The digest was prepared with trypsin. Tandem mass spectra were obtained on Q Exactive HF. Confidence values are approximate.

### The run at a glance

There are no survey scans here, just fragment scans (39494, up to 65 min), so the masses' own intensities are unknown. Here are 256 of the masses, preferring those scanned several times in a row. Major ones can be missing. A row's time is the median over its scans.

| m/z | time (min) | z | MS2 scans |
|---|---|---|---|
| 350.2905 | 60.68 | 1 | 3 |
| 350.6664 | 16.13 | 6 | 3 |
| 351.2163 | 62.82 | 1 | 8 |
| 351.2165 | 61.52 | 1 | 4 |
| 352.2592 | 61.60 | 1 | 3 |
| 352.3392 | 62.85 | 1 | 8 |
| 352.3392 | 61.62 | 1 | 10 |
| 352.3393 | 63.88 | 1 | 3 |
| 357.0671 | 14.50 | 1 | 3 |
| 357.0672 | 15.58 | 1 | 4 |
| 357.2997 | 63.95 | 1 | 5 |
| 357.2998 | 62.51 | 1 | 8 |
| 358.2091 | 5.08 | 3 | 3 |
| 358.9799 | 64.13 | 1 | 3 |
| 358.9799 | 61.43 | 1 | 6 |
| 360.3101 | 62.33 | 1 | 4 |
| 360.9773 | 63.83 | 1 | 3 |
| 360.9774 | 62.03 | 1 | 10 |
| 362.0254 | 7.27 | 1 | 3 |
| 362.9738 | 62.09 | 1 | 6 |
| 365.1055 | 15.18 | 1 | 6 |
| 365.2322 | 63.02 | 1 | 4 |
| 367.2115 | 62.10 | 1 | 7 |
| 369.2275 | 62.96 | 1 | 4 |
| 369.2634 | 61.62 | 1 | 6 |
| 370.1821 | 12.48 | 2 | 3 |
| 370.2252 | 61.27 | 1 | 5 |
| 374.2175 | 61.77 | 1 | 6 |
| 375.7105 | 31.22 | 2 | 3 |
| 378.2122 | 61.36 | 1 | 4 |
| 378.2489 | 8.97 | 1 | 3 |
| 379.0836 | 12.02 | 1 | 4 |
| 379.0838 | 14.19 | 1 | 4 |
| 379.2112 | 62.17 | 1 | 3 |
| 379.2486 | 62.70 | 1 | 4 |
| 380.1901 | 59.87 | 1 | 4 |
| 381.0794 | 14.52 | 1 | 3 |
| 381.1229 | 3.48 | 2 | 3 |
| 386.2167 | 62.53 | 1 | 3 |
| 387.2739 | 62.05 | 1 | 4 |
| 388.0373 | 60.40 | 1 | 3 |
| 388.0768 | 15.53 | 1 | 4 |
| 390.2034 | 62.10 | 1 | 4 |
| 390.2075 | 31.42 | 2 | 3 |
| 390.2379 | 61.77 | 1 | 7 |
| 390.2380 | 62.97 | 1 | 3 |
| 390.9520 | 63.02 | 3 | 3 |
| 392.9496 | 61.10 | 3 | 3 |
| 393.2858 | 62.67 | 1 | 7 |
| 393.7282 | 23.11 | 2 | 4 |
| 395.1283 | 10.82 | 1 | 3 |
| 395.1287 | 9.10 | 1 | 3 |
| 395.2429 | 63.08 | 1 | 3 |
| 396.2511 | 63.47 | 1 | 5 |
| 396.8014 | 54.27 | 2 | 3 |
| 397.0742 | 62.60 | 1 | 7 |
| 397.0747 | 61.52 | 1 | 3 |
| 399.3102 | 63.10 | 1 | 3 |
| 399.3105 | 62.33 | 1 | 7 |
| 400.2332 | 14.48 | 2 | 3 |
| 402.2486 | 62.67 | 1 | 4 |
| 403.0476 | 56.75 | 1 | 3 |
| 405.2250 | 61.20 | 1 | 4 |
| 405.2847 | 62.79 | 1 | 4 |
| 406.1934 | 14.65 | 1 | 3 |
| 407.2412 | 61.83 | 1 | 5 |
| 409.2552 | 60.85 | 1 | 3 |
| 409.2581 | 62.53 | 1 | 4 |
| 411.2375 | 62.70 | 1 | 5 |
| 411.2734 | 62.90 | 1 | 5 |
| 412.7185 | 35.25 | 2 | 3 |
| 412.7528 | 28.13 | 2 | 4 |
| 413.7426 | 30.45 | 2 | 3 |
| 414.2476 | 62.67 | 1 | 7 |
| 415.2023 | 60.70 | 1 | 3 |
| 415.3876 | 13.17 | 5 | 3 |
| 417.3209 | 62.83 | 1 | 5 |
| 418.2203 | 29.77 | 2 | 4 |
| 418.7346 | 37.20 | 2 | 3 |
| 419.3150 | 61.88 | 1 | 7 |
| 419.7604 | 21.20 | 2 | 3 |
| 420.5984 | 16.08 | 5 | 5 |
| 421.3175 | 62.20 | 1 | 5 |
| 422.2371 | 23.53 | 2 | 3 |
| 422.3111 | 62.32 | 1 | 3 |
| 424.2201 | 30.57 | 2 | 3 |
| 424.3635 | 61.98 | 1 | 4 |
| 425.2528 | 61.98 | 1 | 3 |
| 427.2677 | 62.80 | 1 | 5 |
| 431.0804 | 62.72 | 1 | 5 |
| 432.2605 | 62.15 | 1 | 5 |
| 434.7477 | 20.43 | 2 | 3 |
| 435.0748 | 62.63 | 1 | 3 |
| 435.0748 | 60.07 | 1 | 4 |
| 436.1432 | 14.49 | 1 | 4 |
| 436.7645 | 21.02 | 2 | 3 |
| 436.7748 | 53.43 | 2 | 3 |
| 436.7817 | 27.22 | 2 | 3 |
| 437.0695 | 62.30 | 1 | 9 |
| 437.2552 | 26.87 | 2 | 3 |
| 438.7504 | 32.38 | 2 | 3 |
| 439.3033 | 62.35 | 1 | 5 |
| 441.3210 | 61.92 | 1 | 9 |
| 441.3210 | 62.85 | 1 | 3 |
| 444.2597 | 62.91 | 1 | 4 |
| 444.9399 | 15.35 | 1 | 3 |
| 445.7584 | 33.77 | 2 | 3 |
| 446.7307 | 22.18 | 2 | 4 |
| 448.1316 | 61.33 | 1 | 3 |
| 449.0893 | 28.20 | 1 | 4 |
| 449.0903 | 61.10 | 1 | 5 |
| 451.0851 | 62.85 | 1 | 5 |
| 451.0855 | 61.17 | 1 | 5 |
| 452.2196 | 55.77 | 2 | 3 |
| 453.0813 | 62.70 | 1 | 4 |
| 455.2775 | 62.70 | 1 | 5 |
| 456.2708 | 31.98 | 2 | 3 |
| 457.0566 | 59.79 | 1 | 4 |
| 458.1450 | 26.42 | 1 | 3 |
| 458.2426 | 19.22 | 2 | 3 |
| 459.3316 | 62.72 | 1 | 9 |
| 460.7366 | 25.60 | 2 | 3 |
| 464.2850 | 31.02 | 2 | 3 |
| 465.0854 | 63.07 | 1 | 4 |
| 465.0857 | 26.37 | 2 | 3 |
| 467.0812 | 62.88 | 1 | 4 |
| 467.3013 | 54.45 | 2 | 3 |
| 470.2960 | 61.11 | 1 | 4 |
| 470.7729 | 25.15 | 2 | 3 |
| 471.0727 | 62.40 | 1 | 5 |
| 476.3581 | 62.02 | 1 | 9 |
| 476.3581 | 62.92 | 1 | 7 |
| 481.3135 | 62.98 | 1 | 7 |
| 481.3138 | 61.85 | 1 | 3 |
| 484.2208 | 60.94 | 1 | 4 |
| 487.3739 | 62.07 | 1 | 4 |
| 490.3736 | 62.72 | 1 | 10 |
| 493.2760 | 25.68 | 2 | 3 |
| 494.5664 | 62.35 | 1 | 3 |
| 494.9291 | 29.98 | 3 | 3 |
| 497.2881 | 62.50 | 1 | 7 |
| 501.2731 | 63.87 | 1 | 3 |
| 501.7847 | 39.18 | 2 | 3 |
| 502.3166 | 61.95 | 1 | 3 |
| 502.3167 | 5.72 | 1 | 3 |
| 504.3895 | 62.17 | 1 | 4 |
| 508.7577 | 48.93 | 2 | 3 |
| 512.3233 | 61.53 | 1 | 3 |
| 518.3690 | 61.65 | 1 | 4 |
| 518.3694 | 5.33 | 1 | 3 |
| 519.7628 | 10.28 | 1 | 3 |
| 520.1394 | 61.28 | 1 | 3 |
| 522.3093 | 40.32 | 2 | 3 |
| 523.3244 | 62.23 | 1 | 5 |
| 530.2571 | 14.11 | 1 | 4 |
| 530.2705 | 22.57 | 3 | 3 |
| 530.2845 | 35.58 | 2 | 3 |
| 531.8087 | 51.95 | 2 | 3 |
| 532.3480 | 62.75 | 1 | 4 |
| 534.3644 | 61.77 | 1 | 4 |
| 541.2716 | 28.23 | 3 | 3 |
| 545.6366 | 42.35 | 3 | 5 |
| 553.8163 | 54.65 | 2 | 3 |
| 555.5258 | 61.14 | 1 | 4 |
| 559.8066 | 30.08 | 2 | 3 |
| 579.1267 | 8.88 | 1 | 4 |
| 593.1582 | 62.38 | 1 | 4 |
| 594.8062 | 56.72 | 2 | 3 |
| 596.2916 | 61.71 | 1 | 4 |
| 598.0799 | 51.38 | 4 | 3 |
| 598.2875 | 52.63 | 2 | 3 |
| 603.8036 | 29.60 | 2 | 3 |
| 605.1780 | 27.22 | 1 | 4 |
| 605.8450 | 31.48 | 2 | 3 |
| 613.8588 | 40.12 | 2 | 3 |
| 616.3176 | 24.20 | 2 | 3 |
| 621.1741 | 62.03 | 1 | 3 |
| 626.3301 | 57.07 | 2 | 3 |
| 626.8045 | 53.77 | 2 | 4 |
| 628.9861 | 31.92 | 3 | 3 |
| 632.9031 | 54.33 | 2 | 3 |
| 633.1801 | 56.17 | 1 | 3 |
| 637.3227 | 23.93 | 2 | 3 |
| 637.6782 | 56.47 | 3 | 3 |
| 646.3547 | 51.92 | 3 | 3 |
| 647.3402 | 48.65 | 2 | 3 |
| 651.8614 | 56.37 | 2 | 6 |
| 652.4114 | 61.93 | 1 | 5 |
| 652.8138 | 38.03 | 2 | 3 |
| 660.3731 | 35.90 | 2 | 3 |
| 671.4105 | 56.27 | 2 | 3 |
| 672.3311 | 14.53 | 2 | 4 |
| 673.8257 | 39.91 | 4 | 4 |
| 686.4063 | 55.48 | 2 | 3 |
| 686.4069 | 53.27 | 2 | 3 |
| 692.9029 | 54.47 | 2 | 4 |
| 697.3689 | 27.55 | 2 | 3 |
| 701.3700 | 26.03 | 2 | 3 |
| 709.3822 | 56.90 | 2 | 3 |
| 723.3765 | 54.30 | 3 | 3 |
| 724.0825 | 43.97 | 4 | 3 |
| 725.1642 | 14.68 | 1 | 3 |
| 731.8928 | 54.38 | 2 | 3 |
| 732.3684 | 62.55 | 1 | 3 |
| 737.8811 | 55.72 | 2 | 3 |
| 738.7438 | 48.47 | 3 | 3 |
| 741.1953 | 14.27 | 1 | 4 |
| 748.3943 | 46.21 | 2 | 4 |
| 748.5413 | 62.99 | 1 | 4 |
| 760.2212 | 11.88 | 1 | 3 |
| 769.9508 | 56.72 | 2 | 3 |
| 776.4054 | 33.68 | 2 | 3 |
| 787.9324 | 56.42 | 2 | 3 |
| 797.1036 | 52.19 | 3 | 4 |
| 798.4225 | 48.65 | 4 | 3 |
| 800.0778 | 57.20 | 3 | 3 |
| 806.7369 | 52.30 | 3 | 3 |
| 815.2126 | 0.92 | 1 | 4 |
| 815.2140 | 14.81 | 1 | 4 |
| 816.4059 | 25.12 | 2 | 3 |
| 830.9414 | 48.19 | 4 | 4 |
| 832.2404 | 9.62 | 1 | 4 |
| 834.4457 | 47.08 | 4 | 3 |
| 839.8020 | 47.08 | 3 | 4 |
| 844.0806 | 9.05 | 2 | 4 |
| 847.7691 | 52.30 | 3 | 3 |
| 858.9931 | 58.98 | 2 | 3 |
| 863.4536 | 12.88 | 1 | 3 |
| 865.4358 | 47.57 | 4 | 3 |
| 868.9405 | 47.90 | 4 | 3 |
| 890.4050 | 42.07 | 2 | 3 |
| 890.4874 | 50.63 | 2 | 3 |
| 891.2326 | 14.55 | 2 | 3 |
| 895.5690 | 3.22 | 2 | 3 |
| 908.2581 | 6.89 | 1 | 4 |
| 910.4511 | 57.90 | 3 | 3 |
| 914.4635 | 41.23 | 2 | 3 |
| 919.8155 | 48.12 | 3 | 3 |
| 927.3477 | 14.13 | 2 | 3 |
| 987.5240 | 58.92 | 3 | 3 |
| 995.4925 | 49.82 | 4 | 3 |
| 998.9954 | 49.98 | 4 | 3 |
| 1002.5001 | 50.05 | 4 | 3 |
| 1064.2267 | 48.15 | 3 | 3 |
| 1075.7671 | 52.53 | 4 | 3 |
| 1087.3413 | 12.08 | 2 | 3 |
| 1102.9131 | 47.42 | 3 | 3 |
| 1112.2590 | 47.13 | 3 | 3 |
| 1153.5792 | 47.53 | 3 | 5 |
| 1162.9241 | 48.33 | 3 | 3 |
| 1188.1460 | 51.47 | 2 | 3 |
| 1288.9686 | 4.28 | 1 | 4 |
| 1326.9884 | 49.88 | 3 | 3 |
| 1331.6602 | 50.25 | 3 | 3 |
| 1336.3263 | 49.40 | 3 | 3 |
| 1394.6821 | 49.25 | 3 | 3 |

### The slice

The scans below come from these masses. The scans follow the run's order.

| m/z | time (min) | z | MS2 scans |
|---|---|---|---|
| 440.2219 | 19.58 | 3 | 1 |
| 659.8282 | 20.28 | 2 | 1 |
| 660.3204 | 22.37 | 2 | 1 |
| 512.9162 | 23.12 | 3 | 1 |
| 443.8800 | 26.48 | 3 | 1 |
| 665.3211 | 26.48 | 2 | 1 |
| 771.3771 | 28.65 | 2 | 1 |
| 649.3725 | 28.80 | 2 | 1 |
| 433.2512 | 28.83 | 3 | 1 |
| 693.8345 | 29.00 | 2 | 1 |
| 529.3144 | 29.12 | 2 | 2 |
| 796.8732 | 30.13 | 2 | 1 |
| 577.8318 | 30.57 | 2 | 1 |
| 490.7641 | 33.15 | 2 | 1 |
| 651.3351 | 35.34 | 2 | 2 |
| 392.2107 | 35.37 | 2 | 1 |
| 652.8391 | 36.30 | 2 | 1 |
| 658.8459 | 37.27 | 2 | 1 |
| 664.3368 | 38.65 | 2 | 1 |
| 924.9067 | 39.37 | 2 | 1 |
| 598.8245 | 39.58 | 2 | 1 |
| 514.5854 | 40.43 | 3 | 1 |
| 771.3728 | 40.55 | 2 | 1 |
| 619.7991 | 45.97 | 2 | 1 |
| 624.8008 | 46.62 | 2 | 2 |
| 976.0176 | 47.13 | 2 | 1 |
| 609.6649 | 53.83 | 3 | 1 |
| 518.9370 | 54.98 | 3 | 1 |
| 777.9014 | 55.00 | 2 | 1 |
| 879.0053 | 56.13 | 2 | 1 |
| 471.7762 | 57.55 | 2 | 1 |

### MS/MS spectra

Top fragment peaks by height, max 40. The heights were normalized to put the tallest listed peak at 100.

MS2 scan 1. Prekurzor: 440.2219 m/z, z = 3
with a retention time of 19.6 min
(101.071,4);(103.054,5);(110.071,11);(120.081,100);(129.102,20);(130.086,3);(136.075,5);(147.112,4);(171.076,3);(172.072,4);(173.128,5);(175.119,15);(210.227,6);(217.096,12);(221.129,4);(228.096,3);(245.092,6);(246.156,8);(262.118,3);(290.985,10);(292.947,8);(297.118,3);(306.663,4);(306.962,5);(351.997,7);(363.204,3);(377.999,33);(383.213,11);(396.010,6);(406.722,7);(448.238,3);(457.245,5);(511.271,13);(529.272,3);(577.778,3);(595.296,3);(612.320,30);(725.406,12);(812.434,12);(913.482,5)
Likeliest peptide: FNGSTSLTQHAR [confident]
Fragment assignments:
| m/z | ion |
|---|---|
| 101.07 | immonium Q |
| 110.07 | immonium H |
| 120.08 | immonium F |
| 172.07 | internal NG |
| 175.12 | y(1) |
| 245.09 | b(2)-NH3 |
| 246.16 | y(2) |
| 262.12 | b(2) |
| 306.66 | y(5)^2+ |
| 363.20 | y(6)^2+ |
| 383.21 | y(3) |
| 406.72 | y(7)^2+ |
| 448.24 | y(8)-H2O^2+ |
| 457.25 | y(8)^2+ |
| 511.27 | y(4) |
| 529.27 | y(10)^2+ |
| 577.78 | y(11)-NH3^2+ |
| 595.30 | y(5)-NH3 |
| 612.32 | y(5) |
| 725.41 | y(6) |
| 812.43 | y(7) |
| 913.48 | y(8) |

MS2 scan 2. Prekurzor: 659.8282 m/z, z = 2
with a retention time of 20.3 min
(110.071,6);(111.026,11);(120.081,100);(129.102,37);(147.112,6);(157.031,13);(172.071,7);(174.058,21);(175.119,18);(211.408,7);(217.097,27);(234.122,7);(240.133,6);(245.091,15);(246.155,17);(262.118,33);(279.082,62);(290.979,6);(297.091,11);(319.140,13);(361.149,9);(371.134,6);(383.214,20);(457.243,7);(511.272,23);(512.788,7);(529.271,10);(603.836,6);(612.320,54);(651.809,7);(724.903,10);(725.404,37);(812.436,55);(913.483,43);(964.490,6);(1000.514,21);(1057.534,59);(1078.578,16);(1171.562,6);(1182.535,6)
Same neutral mass as scan 1, at another charge. The peaks in common include that scan's y(3), y(4), y(5), y(6), y(7), y(8), y(8)^2+ and y(10)^2+.
Likeliest peptide: FNGSTSLTQHAR [confident]
Fragment assignments:
| m/z | ion |
|---|---|
| 110.07 | immonium H |
| 120.08 | immonium F |
| 172.07 | internal NG |
| 175.12 | y(1) |
| 234.12 | a(2) |
| 245.09 | b(2)-NH3 |
| 246.16 | y(2) |
| 262.12 | b(2) |
| 319.14 | b(3) |
| 383.21 | y(3) |
| 457.24 | y(8)^2+ |
| 511.27 | y(4) |
| 529.27 | y(10)^2+ |
| 612.32 | y(5) |
| 725.40 | y(6) |
| 812.44 | y(7) |
| 913.48 | y(8) |
| 1000.51 | y(9) |
| 1057.53 | y(10) |

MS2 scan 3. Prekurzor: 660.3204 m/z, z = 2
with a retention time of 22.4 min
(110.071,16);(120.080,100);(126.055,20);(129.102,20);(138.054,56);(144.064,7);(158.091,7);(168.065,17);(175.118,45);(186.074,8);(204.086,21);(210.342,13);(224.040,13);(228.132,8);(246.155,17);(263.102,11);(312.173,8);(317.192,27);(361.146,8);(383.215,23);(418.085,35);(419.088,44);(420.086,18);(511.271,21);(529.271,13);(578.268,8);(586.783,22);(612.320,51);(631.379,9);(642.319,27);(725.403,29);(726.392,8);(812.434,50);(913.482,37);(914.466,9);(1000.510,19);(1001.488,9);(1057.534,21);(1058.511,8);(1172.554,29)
Compared with scan 1, the neutral mass is about 0.98 Da heavier. Recurring here: that scan's y(2), y(3), y(4), y(5), y(6), y(7), y(8) and y(10)^2+. Shifted by that mass: that scan's b(2) to 263.10.
Likeliest peptide: FN[Deamidated]GSTSLTQHAR [confident]
Fragment assignments:
| m/z | ion |
|---|---|
| 110.07 | immonium H |
| 120.08 | immonium F |
| 158.09 | y(1)-NH3 |
| 175.12 | y(1) |
| 246.16 | y(2) |
| 263.10 | b(2) |
| 383.22 | y(3) |
| 511.27 | y(4) |
| 529.27 | y(10)^2+ |
| 578.27 | y(11)-NH3^2+ |
| 586.78 | y(11)^2+ |
| 612.32 | y(5) |
| 725.40 | y(6) |
| 812.43 | y(7) |
| 913.48 | y(8) |
| 1000.51 | y(9) |
| 1057.53 | y(10) |
| 1172.55 | y(11) |

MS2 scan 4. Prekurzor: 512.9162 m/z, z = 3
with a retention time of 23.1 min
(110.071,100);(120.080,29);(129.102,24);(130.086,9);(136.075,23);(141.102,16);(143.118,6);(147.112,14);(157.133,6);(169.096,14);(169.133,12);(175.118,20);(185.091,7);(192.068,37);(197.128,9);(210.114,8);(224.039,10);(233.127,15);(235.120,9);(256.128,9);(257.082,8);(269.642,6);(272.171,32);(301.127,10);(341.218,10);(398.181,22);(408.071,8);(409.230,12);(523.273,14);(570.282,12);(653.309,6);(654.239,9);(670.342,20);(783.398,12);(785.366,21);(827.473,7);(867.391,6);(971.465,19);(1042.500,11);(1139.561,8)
Likeliest peptide: unknown

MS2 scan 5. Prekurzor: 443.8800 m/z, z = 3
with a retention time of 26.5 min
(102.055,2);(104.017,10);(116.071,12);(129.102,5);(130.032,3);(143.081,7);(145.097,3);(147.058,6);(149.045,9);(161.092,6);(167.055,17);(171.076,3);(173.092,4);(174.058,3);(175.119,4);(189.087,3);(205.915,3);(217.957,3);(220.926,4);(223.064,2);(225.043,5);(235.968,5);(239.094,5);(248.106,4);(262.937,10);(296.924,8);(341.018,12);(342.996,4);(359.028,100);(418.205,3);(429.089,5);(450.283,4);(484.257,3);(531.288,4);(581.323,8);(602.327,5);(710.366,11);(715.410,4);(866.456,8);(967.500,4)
Likeliest peptide: STC[+71.0371]TGVEMFRK [probable]
Fragment assignments:
| m/z | ion |
|---|---|
| 102.06 | immonium E |
| 129.10 | y(1)-H2O |
| 161.09 | a(2) |
| 171.08 | b(2)-H2O |
| 189.09 | b(2) |
| 450.28 | y(3) |
| 484.26 | y(8)^2+ |
| 581.32 | y(4) |
| 710.37 | y(5) |
| 866.46 | y(7) |
| 967.50 | y(8) |

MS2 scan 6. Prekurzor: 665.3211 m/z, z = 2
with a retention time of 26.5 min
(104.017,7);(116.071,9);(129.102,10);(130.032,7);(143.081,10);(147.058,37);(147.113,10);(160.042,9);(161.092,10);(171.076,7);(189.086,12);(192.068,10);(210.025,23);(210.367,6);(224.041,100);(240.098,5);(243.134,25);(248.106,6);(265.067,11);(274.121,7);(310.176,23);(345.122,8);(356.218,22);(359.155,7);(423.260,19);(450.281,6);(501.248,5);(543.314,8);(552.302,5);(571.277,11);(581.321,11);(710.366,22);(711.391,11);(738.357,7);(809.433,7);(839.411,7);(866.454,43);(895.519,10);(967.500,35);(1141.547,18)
The same neutral mass as scan 5, at another charge and at about the same time. Shared peaks include that scan's b(2), y(3), y(4), y(5), y(7) and y(8).
Likeliest peptide: STC[+71.0371]TGVEMFRK [probable]
Fragment assignments:
| m/z | ion |
|---|---|
| 129.10 | y(1)-H2O |
| 147.11 | y(1) |
| 161.09 | a(2) |
| 171.08 | b(2)-H2O |
| 189.09 | b(2) |
| 345.12 | b(3)-H2O |
| 450.28 | y(3) |
| 571.28 | y(9)^2+ |
| 581.32 | y(4) |
| 710.37 | y(5) |
| 809.43 | y(6) |
| 866.45 | y(7) |
| 967.50 | y(8) |
| 1141.55 | y(9) |

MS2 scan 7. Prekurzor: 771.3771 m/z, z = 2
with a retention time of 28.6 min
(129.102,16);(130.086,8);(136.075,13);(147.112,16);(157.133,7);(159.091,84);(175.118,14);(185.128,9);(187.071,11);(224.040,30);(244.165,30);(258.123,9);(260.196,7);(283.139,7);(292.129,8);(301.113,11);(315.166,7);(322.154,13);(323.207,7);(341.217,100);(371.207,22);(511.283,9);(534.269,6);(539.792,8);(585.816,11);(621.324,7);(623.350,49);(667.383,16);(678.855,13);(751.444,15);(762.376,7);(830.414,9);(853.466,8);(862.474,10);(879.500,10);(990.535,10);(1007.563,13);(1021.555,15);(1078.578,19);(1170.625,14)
Likeliest peptide: GGGEYGPAWHQAALK [confident]
Fragment assignments:
| m/z | ion |
|---|---|
| 129.10 | y(1)-H2O |
| 130.09 | y(1)-NH3 |
| 136.08 | immonium Y |
| 147.11 | y(1) |
| 159.09 | immonium W |
| 260.20 | y(2) |
| 301.11 | b(4) |
| 511.28 | y(9)^2+ |
| 539.79 | y(10)^2+ |
| 621.32 | y(11)^2+ |
| 667.38 | y(6) |
| 762.38 | prec-H2O^2+ |
| 853.47 | y(7) |
| 1021.56 | y(9) |
| 1078.58 | y(10) |
Probable co-eluting peptide: LSWFQQKPGQPPK, 2+, precursor 770.92. Ions: y(2) 244.17, y(3) 341.22, b(4) 534.27, y(6) 623.35, y(7) 751.44, y(8) 879.50, y(9) 1007.56

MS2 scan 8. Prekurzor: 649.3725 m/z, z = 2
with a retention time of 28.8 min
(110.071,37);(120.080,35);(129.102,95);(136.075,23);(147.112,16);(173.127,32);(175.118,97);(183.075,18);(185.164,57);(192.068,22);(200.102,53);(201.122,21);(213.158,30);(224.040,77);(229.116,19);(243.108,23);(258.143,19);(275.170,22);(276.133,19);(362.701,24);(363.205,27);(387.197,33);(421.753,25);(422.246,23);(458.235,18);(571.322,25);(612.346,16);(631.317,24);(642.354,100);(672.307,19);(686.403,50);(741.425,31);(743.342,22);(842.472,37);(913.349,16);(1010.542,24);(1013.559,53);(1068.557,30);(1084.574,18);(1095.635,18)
Likeliest peptide: LVNERPVAMLR [confident]
Fragment assignments:
| m/z | ion |
|---|---|
| 175.12 | y(1) |
| 185.16 | a(2) |
| 213.16 | b(2) |
| 421.75 | y(7)^2+ |
| 612.35 | b(5) |
| 686.40 | y(6) |
| 1010.54 | b(9) |
| 1068.56 | y(9)-NH3 |

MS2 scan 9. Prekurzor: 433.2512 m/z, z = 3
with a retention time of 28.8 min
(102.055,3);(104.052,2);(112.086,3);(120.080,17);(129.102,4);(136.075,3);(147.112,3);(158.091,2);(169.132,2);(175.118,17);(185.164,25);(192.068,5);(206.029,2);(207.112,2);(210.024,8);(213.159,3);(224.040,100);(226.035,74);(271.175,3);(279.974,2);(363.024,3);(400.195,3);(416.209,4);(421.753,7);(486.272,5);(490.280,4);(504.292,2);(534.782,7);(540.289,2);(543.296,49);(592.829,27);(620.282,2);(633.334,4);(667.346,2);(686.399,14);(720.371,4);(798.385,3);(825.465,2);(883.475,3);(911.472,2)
The same neutral mass as scan 8, in a different charge state and at about the same time. Shared peaks include that scan's b(2), y(1), y(6) and y(7)^2+.
Likeliest peptide: LVNERPVAMLR [confident]
Fragment assignments:
| m/z | ion |
|---|---|
| 102.06 | immonium E |
| 104.05 | immonium M |
| 112.09 | immonium R-NH3 |
| 158.09 | y(1)-NH3 |
| 175.12 | y(1) |
| 185.16 | a(2) |
| 213.16 | b(2) |
| 271.18 | y(2)-NH3 |
| 400.20 | internal NER |
| 421.75 | y(7)^2+ |
| 486.27 | y(8)^2+ |
| 490.28 | y(4) |
| 534.78 | y(9)-NH3^2+ |
| 543.30 | y(9)^2+ |
| 592.83 | y(10)^2+ |
| 686.40 | y(6) |
| 825.47 | y(7)-NH3 |

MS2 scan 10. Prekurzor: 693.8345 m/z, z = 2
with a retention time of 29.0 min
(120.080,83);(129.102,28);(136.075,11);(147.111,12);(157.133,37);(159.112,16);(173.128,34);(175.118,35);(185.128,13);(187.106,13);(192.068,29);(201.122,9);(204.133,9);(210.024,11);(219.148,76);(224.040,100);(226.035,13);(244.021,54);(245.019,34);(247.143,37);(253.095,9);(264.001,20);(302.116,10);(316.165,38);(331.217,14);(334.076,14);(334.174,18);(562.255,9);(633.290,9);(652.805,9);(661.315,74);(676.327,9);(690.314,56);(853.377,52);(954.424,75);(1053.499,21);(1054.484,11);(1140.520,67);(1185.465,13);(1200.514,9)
Likeliest peptide: FVSVTYGANSGER [confident]
Fragment assignments:
| m/z | ion |
|---|---|
| 120.08 | immonium F |
| 136.08 | immonium Y |
| 159.11 | internal VS-CO |
| 173.13 | internal VT-CO |
| 175.12 | y(1) |
| 187.11 | internal VS |
| 201.12 | internal VT |
| 219.15 | a(2) |
| 247.14 | b(2) |
| 316.17 | b(3)-H2O |
| 334.17 | b(3) |
| 562.26 | y(5) |
| 633.29 | y(6) |
| 690.31 | y(7) |
| 853.38 | y(8) |
| 954.42 | y(9) |
| 1053.50 | y(10) |
| 1140.52 | y(11) |

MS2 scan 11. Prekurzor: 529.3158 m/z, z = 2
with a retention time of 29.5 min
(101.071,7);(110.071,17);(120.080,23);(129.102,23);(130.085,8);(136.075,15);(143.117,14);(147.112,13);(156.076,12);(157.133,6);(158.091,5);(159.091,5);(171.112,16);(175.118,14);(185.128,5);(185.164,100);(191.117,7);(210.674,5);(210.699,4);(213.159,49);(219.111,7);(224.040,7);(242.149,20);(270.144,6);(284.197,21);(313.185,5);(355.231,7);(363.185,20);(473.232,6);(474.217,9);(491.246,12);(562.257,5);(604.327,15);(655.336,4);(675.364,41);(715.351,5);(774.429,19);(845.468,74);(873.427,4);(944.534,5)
Likeliest peptide: LVAVALQSEK [confident]
Fragment assignments:
| m/z | ion |
|---|---|
| 101.07 | immonium Q |
| 129.10 | y(1)-H2O |
| 130.09 | y(1)-NH3 |
| 143.12 | internal VA-CO |
| 147.11 | y(1) |
| 157.13 | internal AL-CO |
| 171.11 | internal VA |
| 185.13 | internal AL |
| 185.16 | a(2) |
| 213.16 | b(2) |
| 242.15 | internal LQ |
| 284.20 | b(3) |
| 313.19 | internal ALQ |
| 355.23 | internal AVAL |
| 363.19 | y(3) |
| 473.23 | y(4)-H2O |
| 474.22 | y(4)-NH3 |
| 491.25 | y(4) |
| 604.33 | y(5) |
| 675.36 | y(6) |
| 774.43 | y(7) |
| 845.47 | y(8) |
| 944.53 | y(9) |

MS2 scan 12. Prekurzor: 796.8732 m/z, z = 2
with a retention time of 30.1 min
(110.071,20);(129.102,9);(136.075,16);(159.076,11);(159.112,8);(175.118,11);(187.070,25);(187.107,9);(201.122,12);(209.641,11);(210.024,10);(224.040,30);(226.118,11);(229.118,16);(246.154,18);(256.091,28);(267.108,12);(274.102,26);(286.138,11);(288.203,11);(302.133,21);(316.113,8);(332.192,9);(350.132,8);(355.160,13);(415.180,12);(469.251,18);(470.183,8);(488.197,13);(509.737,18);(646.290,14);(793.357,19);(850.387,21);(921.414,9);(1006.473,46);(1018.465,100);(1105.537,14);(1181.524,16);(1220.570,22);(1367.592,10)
Likeliest peptide: DASVDVGVSYMHGQK [confident]
Fragment assignments:
| m/z | ion |
|---|---|
| 110.07 | immonium H |
| 129.10 | y(1)-H2O |
| 136.08 | immonium Y |
| 159.08 | a(2) |
| 159.11 | internal SV-CO |
| 187.07 | b(2) |
| 187.11 | internal SV |
| 256.09 | b(3)-H2O |
| 274.10 | b(3) |
| 302.13 | internal SVD |
| 332.19 | y(3) |
| 355.16 | b(4)-H2O |
| 469.25 | y(4) |
| 470.18 | b(5)-H2O |
| 488.20 | b(5) |
| 850.39 | y(7) |
| 1006.47 | y(9) |
| 1105.54 | y(10) |
| 1220.57 | y(11) |

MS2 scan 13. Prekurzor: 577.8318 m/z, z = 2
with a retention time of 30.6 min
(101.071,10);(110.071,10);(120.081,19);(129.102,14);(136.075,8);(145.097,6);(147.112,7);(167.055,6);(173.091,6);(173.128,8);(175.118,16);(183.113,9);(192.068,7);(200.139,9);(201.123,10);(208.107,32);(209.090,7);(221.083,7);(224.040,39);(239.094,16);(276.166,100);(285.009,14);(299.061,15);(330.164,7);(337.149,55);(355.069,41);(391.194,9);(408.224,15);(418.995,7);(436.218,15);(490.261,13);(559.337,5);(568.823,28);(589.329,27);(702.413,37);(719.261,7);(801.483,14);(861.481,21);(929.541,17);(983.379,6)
Likeliest peptide: QPQVLVVDTR [confident]
Fragment assignments:
| m/z | ion |
|---|---|
| 101.07 | a(1) |
| 175.12 | y(1) |
| 208.11 | b(2)-H2O |
| 209.09 | b(2)-NH3 |
| 276.17 | y(2) |
| 337.15 | b(3)-NH3 |
| 391.19 | y(3) |
| 436.22 | b(4)-NH3 |
| 490.26 | y(4) |
| 568.82 | prec-H2O^2+ |
| 589.33 | y(5) |
| 702.41 | y(6) |
| 801.48 | y(7) |
| 861.48 | b(8)-H2O |
| 929.54 | y(8) |

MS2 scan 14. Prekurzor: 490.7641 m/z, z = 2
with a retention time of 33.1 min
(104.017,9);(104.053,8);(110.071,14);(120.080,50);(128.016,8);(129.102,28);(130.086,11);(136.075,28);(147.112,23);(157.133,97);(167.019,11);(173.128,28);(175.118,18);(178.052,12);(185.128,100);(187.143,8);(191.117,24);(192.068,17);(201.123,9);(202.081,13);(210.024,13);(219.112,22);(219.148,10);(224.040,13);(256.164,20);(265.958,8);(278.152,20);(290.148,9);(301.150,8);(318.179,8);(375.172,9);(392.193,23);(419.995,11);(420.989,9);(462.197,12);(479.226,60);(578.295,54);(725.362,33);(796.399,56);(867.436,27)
Likeliest peptide: LAAFVSNMK [confident]
Fragment assignments:
| m/z | ion |
|---|---|
| 104.05 | immonium M |
| 120.08 | immonium F |
| 129.10 | y(1)-H2O |
| 130.09 | y(1)-NH3 |
| 147.11 | y(1) |
| 157.13 | a(2) |
| 185.13 | b(2) |
| 191.12 | internal AF-CO |
| 202.08 | internal SN |
| 219.11 | internal AF |
| 256.16 | b(3) |
| 278.15 | y(2) |
| 290.15 | internal AAF |
| 301.15 | internal VSN |
| 318.18 | internal AFV |
| 375.17 | y(3)-NH3 |
| 392.19 | y(3) |
| 462.20 | y(4)-NH3 |
| 479.23 | y(4) |
| 578.30 | y(5) |
| 725.36 | y(6) |
| 796.40 | y(7) |
| 867.44 | y(8) |

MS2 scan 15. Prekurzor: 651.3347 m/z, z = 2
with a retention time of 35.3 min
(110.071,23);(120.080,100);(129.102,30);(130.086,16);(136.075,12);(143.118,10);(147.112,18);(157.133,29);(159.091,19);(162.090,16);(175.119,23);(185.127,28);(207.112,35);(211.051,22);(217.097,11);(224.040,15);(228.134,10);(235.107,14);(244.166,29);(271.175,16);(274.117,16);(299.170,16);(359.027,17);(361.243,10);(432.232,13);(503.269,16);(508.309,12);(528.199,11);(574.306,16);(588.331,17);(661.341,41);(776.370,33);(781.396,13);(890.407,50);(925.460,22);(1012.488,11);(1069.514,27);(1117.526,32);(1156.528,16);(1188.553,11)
Likeliest peptide: LAGGLNDSAAAWR [confident]
Fragment assignments:
| m/z | ion |
|---|---|
| 157.13 | a(2) |
| 159.09 | immonium W |
| 175.12 | y(1) |
| 185.13 | b(2) |
| 228.13 | internal GGL |
| 271.18 | a(4) |
| 299.17 | b(4) |
| 432.23 | y(3) |
| 503.27 | y(4) |
| 574.31 | y(5) |
| 661.34 | y(6) |
| 776.37 | y(7) |
| 890.41 | y(8) |
| 1117.53 | y(11) |
| 1188.55 | y(12) |

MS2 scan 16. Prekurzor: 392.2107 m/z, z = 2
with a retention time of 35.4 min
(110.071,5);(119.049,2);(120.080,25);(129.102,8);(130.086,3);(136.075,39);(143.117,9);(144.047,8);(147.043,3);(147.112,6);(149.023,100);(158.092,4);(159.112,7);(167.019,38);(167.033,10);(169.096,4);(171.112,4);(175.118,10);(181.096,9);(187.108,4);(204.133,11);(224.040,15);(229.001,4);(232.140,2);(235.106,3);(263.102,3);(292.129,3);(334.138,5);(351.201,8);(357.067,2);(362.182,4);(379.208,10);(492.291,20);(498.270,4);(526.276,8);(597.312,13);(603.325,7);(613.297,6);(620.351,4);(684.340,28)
Likeliest peptide: VSAFGFR [confident]
Fragment assignments:
| m/z | ion |
|---|---|
| 120.08 | immonium F |
| 158.09 | y(1)-NH3 |
| 159.11 | a(2) |
| 169.10 | b(2)-H2O |
| 175.12 | y(1) |
| 187.11 | b(2) |
| 362.18 | y(3)-NH3 |
| 379.21 | y(3) |
| 526.28 | y(4) |
| 597.31 | y(5) |
| 684.34 | y(6) |

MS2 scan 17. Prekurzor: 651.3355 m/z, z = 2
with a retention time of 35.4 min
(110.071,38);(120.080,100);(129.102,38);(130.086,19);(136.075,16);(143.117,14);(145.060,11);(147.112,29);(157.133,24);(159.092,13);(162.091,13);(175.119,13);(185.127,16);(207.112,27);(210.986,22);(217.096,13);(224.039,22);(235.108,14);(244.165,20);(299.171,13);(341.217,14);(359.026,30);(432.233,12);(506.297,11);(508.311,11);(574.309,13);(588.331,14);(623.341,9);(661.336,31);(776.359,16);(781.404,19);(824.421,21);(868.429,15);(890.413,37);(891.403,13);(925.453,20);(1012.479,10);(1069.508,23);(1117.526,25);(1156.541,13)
The same precursor as scan 15 and at about the same time. The peaks in common include that scan's b(4), y(1), y(3), y(5), y(6), y(7), y(8) and y(11).
Likeliest peptide: LAGGLNDSAAAWR [confident]
Fragment assignments:
| m/z | ion |
|---|---|
| 157.13 | a(2) |
| 159.09 | immonium W |
| 175.12 | y(1) |
| 185.13 | b(2) |
| 299.17 | b(4) |
| 432.23 | y(3) |
| 574.31 | y(5) |
| 661.34 | y(6) |
| 776.36 | y(7) |
| 890.41 | y(8) |
| 1117.53 | y(11) |

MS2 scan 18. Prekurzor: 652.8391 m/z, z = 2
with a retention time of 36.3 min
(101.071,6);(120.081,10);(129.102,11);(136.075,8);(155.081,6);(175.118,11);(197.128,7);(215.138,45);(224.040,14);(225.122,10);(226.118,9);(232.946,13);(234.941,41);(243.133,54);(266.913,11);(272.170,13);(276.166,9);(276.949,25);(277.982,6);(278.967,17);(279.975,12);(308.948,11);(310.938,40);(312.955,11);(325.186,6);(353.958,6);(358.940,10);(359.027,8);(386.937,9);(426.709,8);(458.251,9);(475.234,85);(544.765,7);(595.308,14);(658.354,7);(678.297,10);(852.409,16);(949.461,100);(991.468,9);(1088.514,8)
Likeliest peptide: ELIPGAEHWPR [confident]
Fragment assignments:
| m/z | ion |
|---|---|
| 155.08 | internal PG |
| 175.12 | y(1) |
| 215.14 | a(2) |
| 225.12 | b(2)-H2O |
| 226.12 | internal PGA |
| 243.13 | b(2) |
| 272.17 | y(2) |
| 426.71 | y(7)^2+ |
| 458.25 | y(3) |
| 475.23 | y(8)^2+ |
| 595.31 | y(4) |
| 678.30 | internal PGAEHW |
| 852.41 | y(7) |
| 949.46 | y(8) |

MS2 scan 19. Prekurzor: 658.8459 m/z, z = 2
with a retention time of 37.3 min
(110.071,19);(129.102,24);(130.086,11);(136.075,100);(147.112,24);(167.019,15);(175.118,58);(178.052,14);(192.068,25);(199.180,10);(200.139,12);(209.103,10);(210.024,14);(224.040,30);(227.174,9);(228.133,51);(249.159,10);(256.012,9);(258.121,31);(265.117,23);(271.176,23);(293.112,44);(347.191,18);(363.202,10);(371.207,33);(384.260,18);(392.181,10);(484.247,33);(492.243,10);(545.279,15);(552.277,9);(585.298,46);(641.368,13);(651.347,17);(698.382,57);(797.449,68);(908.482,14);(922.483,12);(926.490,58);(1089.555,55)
Likeliest peptide: GGIYEVLTHAEK [confident]
Fragment assignments:
| m/z | ion |
|---|---|
| 110.07 | immonium H |
| 129.10 | y(1)-H2O |
| 130.09 | y(1)-NH3 |
| 136.08 | immonium Y |
| 147.11 | y(1) |
| 200.14 | a(3) |
| 209.10 | internal HA |
| 228.13 | b(3) |
| 265.12 | internal YE-CO |
| 293.11 | internal YE |
| 347.19 | y(3) |
| 392.18 | internal YEV |
| 484.25 | y(4) |
| 545.28 | y(9)^2+ |
| 585.30 | y(5) |
| 698.38 | y(6) |
| 797.45 | y(7) |
| 908.48 | y(8)-H2O |
| 926.49 | y(8) |
| 1089.56 | y(9) |

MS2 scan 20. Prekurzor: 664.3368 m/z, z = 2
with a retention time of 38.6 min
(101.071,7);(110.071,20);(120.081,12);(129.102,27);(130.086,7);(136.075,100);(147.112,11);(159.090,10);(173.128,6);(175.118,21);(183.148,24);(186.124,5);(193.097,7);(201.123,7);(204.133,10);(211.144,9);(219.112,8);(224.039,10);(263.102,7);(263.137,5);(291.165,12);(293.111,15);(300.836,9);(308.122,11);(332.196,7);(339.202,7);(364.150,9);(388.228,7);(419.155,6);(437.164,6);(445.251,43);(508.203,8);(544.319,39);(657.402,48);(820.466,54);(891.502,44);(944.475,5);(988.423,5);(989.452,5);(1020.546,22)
Likeliest peptide: SGYEAYLVGGGVR [confident]
Fragment assignments:
| m/z | ion |
|---|---|
| 136.08 | immonium Y |
| 175.12 | y(1) |
| 293.11 | internal YE |
| 308.12 | b(3) |
| 364.15 | internal YEA |
| 388.23 | y(4) |
| 419.16 | b(4)-H2O |
| 437.16 | b(4) |
| 445.25 | y(5) |
| 508.20 | b(5) |
| 544.32 | y(6) |
| 657.40 | y(7) |
| 820.47 | y(8) |
| 891.50 | y(9) |
| 1020.55 | y(10) |

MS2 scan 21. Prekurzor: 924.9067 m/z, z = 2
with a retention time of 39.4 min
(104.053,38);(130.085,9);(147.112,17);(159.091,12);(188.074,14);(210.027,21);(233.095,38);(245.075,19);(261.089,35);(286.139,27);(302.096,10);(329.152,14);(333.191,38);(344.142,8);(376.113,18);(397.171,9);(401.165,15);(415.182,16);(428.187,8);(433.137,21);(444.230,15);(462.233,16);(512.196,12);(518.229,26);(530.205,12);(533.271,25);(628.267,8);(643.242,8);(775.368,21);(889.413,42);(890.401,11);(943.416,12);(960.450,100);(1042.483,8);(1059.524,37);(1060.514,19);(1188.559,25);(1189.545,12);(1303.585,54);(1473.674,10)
Likeliest peptide: MEDGLDEVANNQAEWK [confident]
Fragment assignments:
| m/z | ion |
|---|---|
| 104.05 | immonium M |
| 130.09 | y(1)-NH3 |
| 147.11 | y(1) |
| 159.09 | immonium W |
| 233.10 | a(2) |
| 245.08 | internal ED |
| 261.09 | b(2) |
| 286.14 | internal DGL |
| 302.10 | internal EDG |
| 333.19 | y(2) |
| 344.14 | internal DEV |
| 376.11 | b(3) |
| 401.17 | internal DGLD |
| 415.18 | internal EDGL |
| 428.19 | internal ANNQ |
| 433.14 | b(4) |
| 462.23 | y(3) |
| 533.27 | y(4) |
| 643.24 | b(6)-H2O |
| 775.37 | y(6) |
| 889.41 | y(7) |
| 943.42 | y(8)-NH3 |
| 960.45 | y(8) |
| 1042.48 | y(9)-NH3 |
| 1059.52 | y(9) |
| 1188.56 | y(10) |
| 1303.59 | y(11) |

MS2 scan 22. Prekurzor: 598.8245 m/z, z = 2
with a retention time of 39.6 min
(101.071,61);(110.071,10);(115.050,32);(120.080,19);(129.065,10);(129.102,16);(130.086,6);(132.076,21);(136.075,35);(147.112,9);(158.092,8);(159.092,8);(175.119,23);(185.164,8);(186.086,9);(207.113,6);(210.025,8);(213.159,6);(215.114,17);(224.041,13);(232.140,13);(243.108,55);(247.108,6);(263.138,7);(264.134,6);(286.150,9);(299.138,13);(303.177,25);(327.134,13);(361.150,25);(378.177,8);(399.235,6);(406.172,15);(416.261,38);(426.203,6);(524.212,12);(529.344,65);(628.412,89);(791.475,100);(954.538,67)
Likeliest peptide: GGQYYVILAGR [probable]; GGQYYVIIAGR [unlikely]
I/L variants: identical fragment masses.
Fragment assignments (top candidate):
| m/z | ion |
|---|---|
| 101.07 | immonium Q |
| 115.05 | b(2) |
| 129.07 | internal AG |
| 136.08 | immonium Y |
| 158.09 | y(1)-NH3 |
| 175.12 | y(1) |
| 185.16 | internal VI-CO |
| 186.09 | internal GQ |
| 213.16 | internal VI |
| 215.11 | a(3) |
| 232.14 | y(2) |
| 243.11 | b(3) |
| 263.14 | internal YV |
| 286.15 | y(3)-NH3 |
| 299.14 | internal YY-CO |
| 303.18 | y(3) |
| 327.13 | internal YY |
| 378.18 | a(4) |
| 399.24 | y(4)-NH3 |
| 406.17 | b(4) |
| 416.26 | y(4) |
| 426.20 | internal YYV |
| 529.34 | y(5) |
| 628.41 | y(6) |
| 791.48 | y(7) |
| 954.54 | y(8) |

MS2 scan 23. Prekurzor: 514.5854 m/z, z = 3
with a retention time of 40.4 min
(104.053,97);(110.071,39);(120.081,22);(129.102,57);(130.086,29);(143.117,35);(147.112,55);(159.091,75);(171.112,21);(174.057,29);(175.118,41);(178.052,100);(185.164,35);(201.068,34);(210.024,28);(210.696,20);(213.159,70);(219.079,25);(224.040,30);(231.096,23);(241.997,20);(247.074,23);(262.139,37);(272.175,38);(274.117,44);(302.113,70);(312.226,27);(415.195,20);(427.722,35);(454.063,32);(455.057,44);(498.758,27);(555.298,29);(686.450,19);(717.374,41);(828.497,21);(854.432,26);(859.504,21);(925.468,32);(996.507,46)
Likeliest peptide: MDWLAAHDVQLDK [confident]
Fragment assignments:
| m/z | ion |
|---|---|
| 104.05 | immonium M |
| 110.07 | immonium H |
| 129.10 | y(1)-H2O |
| 130.09 | y(1)-NH3 |
| 147.11 | y(1) |
| 159.09 | immonium W |
| 219.08 | a(2) |
| 247.07 | b(2) |
| 262.14 | y(2) |
| 274.12 | internal DW-CO |
| 302.11 | internal DW |
| 415.20 | internal DWL |
| 427.72 | y(7)^2+ |
| 498.76 | y(9)^2+ |
| 555.30 | y(10)^2+ |
| 717.37 | y(6) |
| 854.43 | y(7) |
| 925.47 | y(8) |
| 996.51 | y(9) |

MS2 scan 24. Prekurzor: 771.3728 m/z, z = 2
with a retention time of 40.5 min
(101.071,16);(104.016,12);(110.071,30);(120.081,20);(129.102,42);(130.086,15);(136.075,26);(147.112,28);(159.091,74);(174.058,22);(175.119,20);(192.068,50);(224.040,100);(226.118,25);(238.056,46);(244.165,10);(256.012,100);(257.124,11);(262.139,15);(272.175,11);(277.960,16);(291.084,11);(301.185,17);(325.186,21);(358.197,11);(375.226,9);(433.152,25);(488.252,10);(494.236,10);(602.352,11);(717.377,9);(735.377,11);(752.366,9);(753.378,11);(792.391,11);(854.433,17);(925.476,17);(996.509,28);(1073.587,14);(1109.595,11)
Same neutral mass as scan 23, at another charge and at about the same time. Shared peaks include scan 23's y(1), y(2), y(6), y(7), y(8) and y(9).
Likeliest peptide: MDWLAAHDVQLDK [confident]
Fragment assignments:
| m/z | ion |
|---|---|
| 101.07 | immonium Q |
| 110.07 | immonium H |
| 129.10 | y(1)-H2O |
| 130.09 | y(1)-NH3 |
| 147.11 | y(1) |
| 159.09 | immonium W |
| 262.14 | y(2) |
| 358.20 | y(3)-NH3 |
| 375.23 | y(3) |
| 433.15 | b(3) |
| 602.35 | y(5) |
| 717.38 | y(6) |
| 854.43 | y(7) |
| 925.48 | y(8) |
| 996.51 | y(9) |
| 1109.60 | y(10) |

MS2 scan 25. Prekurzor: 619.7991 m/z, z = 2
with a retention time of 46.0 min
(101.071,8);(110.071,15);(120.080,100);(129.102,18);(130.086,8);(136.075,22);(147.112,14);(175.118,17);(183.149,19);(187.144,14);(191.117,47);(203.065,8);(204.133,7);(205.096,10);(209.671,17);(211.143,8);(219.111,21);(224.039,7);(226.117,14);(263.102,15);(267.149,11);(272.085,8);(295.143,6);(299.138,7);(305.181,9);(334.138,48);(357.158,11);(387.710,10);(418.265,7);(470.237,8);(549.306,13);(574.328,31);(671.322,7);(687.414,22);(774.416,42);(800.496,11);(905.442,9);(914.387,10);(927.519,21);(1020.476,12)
Likeliest peptide: AFDMPQMLTGK [confident]
Fragment assignments:
| m/z | ion |
|---|---|
| 101.07 | immonium Q |
| 120.08 | immonium F |
| 129.10 | y(1)-H2O |
| 130.09 | y(1)-NH3 |
| 147.11 | y(1) |
| 191.12 | a(2) |
| 204.13 | y(2) |
| 219.11 | b(2) |
| 226.12 | internal PQ |
| 263.10 | internal FD |
| 305.18 | y(3) |
| 334.14 | b(3) |
| 357.16 | internal MPQ |
| 387.71 | y(7)^2+ |
| 418.27 | y(4) |
| 549.31 | y(5) |
| 774.42 | y(7) |
| 1020.48 | y(9) |

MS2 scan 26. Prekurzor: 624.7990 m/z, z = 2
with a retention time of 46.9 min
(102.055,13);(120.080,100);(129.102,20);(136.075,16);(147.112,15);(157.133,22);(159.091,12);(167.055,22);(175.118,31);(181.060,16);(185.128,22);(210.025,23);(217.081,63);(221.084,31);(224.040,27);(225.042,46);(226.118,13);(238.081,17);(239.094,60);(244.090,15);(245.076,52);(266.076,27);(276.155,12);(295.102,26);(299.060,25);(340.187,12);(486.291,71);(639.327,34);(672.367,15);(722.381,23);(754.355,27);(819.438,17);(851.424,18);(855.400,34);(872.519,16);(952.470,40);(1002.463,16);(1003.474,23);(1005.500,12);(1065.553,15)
Likeliest peptide: GDAGEFWPLEK [confident]
Fragment assignments:
| m/z | ion |
|---|---|
| 102.06 | immonium E |
| 120.08 | immonium F |
| 129.10 | y(1)-H2O |
| 147.11 | y(1) |
| 159.09 | immonium W |
| 244.09 | b(3) |
| 276.16 | y(2) |
| 340.19 | internal PLE |
| 486.29 | y(4) |
| 672.37 | y(5) |
| 819.44 | y(6) |
| 1005.50 | y(8) |
Probable co-eluting peptide: DEFTDSVFMR, 2+, precursor 623.77. Ions: y(1) 175.12, b(2) 245.08, y(5) 639.33, y(6) 754.36, y(7) 855.40, y(8) 1002.46

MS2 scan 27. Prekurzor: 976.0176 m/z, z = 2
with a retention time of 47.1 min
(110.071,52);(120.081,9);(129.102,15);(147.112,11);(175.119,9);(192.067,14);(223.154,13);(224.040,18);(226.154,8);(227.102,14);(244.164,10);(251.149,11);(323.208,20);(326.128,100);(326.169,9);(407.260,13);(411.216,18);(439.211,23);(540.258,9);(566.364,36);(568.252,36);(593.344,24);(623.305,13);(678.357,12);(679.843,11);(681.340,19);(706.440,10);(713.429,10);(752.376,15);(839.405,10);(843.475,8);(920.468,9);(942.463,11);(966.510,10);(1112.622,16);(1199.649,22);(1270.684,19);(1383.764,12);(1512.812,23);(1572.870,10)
Likeliest peptide: MGHIELASPTAHIWFLK [confident]
Fragment assignments:
| m/z | ion |
|---|---|
| 110.07 | immonium H |
| 120.08 | immonium F |
| 129.10 | y(1)-H2O |
| 147.11 | y(1) |
| 223.15 | internal HI-CO |
| 251.15 | internal HI |
| 326.13 | b(3) |
| 407.26 | y(3) |
| 411.22 | a(4) |
| 439.21 | b(4) |
| 540.26 | a(5) |
| 568.25 | b(5) |
| 593.34 | y(4) |
| 623.31 | b(12)^2+ |
| 679.84 | b(13)^2+ |
| 681.34 | b(6) |
| 752.38 | b(7) |
| 839.41 | b(8) |
| 843.48 | y(6) |
| 1112.62 | y(9) |
| 1199.65 | y(10) |
| 1270.68 | y(11) |
| 1383.76 | y(12) |
| 1512.81 | y(13) |

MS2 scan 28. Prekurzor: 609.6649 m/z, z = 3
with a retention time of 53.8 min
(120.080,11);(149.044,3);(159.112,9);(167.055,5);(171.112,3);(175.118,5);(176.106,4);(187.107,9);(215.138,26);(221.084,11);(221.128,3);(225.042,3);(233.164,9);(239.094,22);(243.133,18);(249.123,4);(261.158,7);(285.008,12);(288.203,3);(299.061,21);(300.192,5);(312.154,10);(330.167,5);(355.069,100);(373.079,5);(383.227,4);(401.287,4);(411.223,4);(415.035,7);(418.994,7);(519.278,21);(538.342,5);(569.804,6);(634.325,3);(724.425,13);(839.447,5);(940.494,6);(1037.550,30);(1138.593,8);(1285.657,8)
Likeliest peptide: LESVIFTPTDWHLLR [confident]
Fragment assignments:
| m/z | ion |
|---|---|
| 120.08 | immonium F |
| 159.11 | internal SV-CO |
| 175.12 | y(1) |
| 187.11 | internal SV |
| 215.14 | a(2) |
| 221.13 | internal FT-CO |
| 233.16 | internal IF-CO |
| 243.13 | b(2) |
| 249.12 | internal FT |
| 261.16 | internal IF |
| 288.20 | y(2) |
| 300.19 | internal SVI |
| 312.15 | b(3)-H2O |
| 330.17 | b(3) |
| 401.29 | y(3) |
| 411.22 | b(4)-H2O |
| 519.28 | y(8)^2+ |
| 538.34 | y(4) |
| 569.80 | y(9)^2+ |
| 634.33 | y(10)-H2O^2+ |
| 724.43 | y(5) |
| 839.45 | y(6) |
| 940.49 | y(7) |
| 1037.55 | y(8) |
| 1138.59 | y(9) |
| 1285.66 | y(10) |

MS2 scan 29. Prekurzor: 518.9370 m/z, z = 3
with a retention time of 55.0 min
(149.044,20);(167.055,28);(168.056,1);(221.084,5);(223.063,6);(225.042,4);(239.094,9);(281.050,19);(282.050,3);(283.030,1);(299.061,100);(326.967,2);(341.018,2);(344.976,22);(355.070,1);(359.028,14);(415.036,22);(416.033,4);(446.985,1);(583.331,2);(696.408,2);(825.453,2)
Likeliest peptide: GAVEEMLEIATHVR [possible]
Fragment assignments:
| m/z | ion |
|---|---|
| 583.33 | y(5) |
| 696.41 | y(6) |
| 825.45 | y(7) |

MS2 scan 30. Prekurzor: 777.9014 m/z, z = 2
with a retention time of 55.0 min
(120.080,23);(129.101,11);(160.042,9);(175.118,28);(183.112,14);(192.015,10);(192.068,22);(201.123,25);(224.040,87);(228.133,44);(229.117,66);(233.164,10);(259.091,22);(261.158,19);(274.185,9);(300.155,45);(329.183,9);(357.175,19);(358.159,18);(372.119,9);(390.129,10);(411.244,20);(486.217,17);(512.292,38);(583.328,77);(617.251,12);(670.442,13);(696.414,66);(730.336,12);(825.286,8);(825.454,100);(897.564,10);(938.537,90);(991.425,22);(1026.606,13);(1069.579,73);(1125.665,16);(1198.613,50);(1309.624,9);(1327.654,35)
Likeliest peptide: GAVEEMLEIATHVR [confident]
Fragment assignments:
| m/z | ion |
|---|---|
| 175.12 | y(1) |
| 201.12 | internal VE-CO |
| 228.13 | b(3) |
| 229.12 | internal VE |
| 259.09 | internal EE |
| 274.19 | y(2) |
| 300.16 | internal AVE |
| 357.18 | b(4) |
| 358.16 | internal VEE |
| 372.12 | internal EEM-H2O |
| 390.13 | internal EEM |
| 411.24 | y(3) |
| 486.22 | b(5) |
| 512.29 | y(4) |
| 583.33 | y(5) |
| 617.25 | b(6) |
| 696.41 | y(6) |
| 730.34 | b(7) |
| 825.45 | y(7) |
| 938.54 | y(8) |
| 1069.58 | y(9) |
| 1198.61 | y(10) |
| 1327.65 | y(11) |

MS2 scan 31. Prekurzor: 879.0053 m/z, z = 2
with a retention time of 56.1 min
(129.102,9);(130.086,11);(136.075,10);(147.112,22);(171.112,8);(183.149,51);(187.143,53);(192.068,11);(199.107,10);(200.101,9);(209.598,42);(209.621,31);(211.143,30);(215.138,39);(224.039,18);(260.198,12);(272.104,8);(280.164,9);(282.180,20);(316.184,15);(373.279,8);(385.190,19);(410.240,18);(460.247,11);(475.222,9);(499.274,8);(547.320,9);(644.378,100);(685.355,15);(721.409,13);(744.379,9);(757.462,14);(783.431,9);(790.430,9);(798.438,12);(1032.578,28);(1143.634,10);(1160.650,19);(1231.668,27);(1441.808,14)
Likeliest peptide: TITPIAQFQIPC[+71.0371]LIK [probable]
Fragment assignments:
| m/z | ion |
|---|---|
| 129.10 | y(1)-H2O |
| 130.09 | y(1)-NH3 |
| 147.11 | y(1) |
| 171.11 | internal TP-CO |
| 183.15 | internal PI-CO |
| 187.14 | a(2) |
| 199.11 | internal TP |
| 200.10 | internal AQ |
| 211.14 | internal PI |
| 215.14 | b(2) |
| 260.20 | y(2) |
| 272.10 | internal PC[+71.0371] |
| 282.18 | internal PIA |
| 316.18 | b(3) |
| 373.28 | y(3) |
| 385.19 | internal IPC[+71.0371] |
| 410.24 | internal PIAQ |
| 547.32 | y(4) |
| 644.38 | y(5) |
| 721.41 | y(12)^2+ |
| 757.46 | y(6) |
| 1032.58 | y(8) |
| 1143.63 | y(9)-NH3 |
| 1160.65 | y(9) |
| 1231.67 | y(10) |
| 1441.81 | y(12) |

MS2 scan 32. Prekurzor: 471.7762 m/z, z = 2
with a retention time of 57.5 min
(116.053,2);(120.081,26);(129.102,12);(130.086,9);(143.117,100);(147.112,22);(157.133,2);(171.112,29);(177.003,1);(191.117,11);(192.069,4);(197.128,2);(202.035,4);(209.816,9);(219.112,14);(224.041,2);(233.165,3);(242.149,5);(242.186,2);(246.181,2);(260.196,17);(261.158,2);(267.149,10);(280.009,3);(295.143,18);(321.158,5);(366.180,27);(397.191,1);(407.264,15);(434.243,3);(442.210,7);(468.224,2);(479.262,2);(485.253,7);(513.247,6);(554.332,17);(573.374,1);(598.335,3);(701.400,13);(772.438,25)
Likeliest peptide: GLAFFFLK [confident]
Fragment assignments:
| m/z | ion |
|---|---|
| 120.08 | immonium F |
| 129.10 | y(1)-H2O |
| 130.09 | y(1)-NH3 |
| 143.12 | a(2) |
| 147.11 | y(1) |
| 171.11 | b(2) |
| 191.12 | internal AF-CO |
| 219.11 | internal AF |
| 233.17 | internal FL-CO |
| 242.15 | b(3) |
| 242.19 | y(2)-H2O |
| 260.20 | y(2) |
| 261.16 | internal FL |
| 267.15 | internal FF-CO |
| 295.14 | internal FF |
| 366.18 | internal AFF |
| 407.26 | y(3) |
| 442.21 | internal FFF |
| 479.26 | internal LAFF |
| 513.25 | internal AFFF |
| 554.33 | y(4) |
| 701.40 | y(5) |
| 772.44 | y(6) |

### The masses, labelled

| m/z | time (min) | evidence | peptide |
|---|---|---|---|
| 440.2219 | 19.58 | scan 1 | FNGSTSLTQHAR |
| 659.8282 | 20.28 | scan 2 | FNGSTSLTQHAR |
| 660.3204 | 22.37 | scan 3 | FN[Deamidated]GSTSLTQHAR |
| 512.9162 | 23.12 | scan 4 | unassigned |
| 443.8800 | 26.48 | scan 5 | STC[+71.0371]TGVEMFRK |
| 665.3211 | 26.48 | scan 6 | STC[+71.0371]TGVEMFRK |
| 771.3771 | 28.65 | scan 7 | GGGEYGPAWHQAALK |
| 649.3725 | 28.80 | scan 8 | LVNERPVAMLR |
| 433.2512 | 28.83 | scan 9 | LVNERPVAMLR |
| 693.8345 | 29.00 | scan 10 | FVSVTYGANSGER |
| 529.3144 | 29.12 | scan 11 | LVAVALQSEK |
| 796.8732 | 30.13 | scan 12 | DASVDVGVSYMHGQK |
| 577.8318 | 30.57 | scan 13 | QPQVLVVDTR |
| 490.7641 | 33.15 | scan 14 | LAAFVSNMK |
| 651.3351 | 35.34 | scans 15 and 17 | LAGGLNDSAAAWR |
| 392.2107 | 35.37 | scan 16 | VSAFGFR |
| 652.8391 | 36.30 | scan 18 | ELIPGAEHWPR |
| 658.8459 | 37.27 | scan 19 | GGIYEVLTHAEK |
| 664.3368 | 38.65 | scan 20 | SGYEAYLVGGGVR |
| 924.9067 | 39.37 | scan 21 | MEDGLDEVANNQAEWK |
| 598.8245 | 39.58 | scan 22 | GGQYYVILAGR |
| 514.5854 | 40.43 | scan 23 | MDWLAAHDVQLDK |
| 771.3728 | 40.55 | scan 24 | MDWLAAHDVQLDK |
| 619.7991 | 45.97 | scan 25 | AFDMPQMLTGK |
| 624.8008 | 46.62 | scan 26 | GDAGEFWPLEK |
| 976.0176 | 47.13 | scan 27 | MGHIELASPTAHIWFLK |
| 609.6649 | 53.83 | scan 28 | LESVIFTPTDWHLLR |
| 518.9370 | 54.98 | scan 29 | GAVEEMLEIATHVR (uncertain) |
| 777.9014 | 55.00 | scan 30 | GAVEEMLEIATHVR |
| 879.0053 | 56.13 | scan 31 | TITPIAQFQIPC[+71.0371]LIK |
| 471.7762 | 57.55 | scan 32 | GLAFFFLK |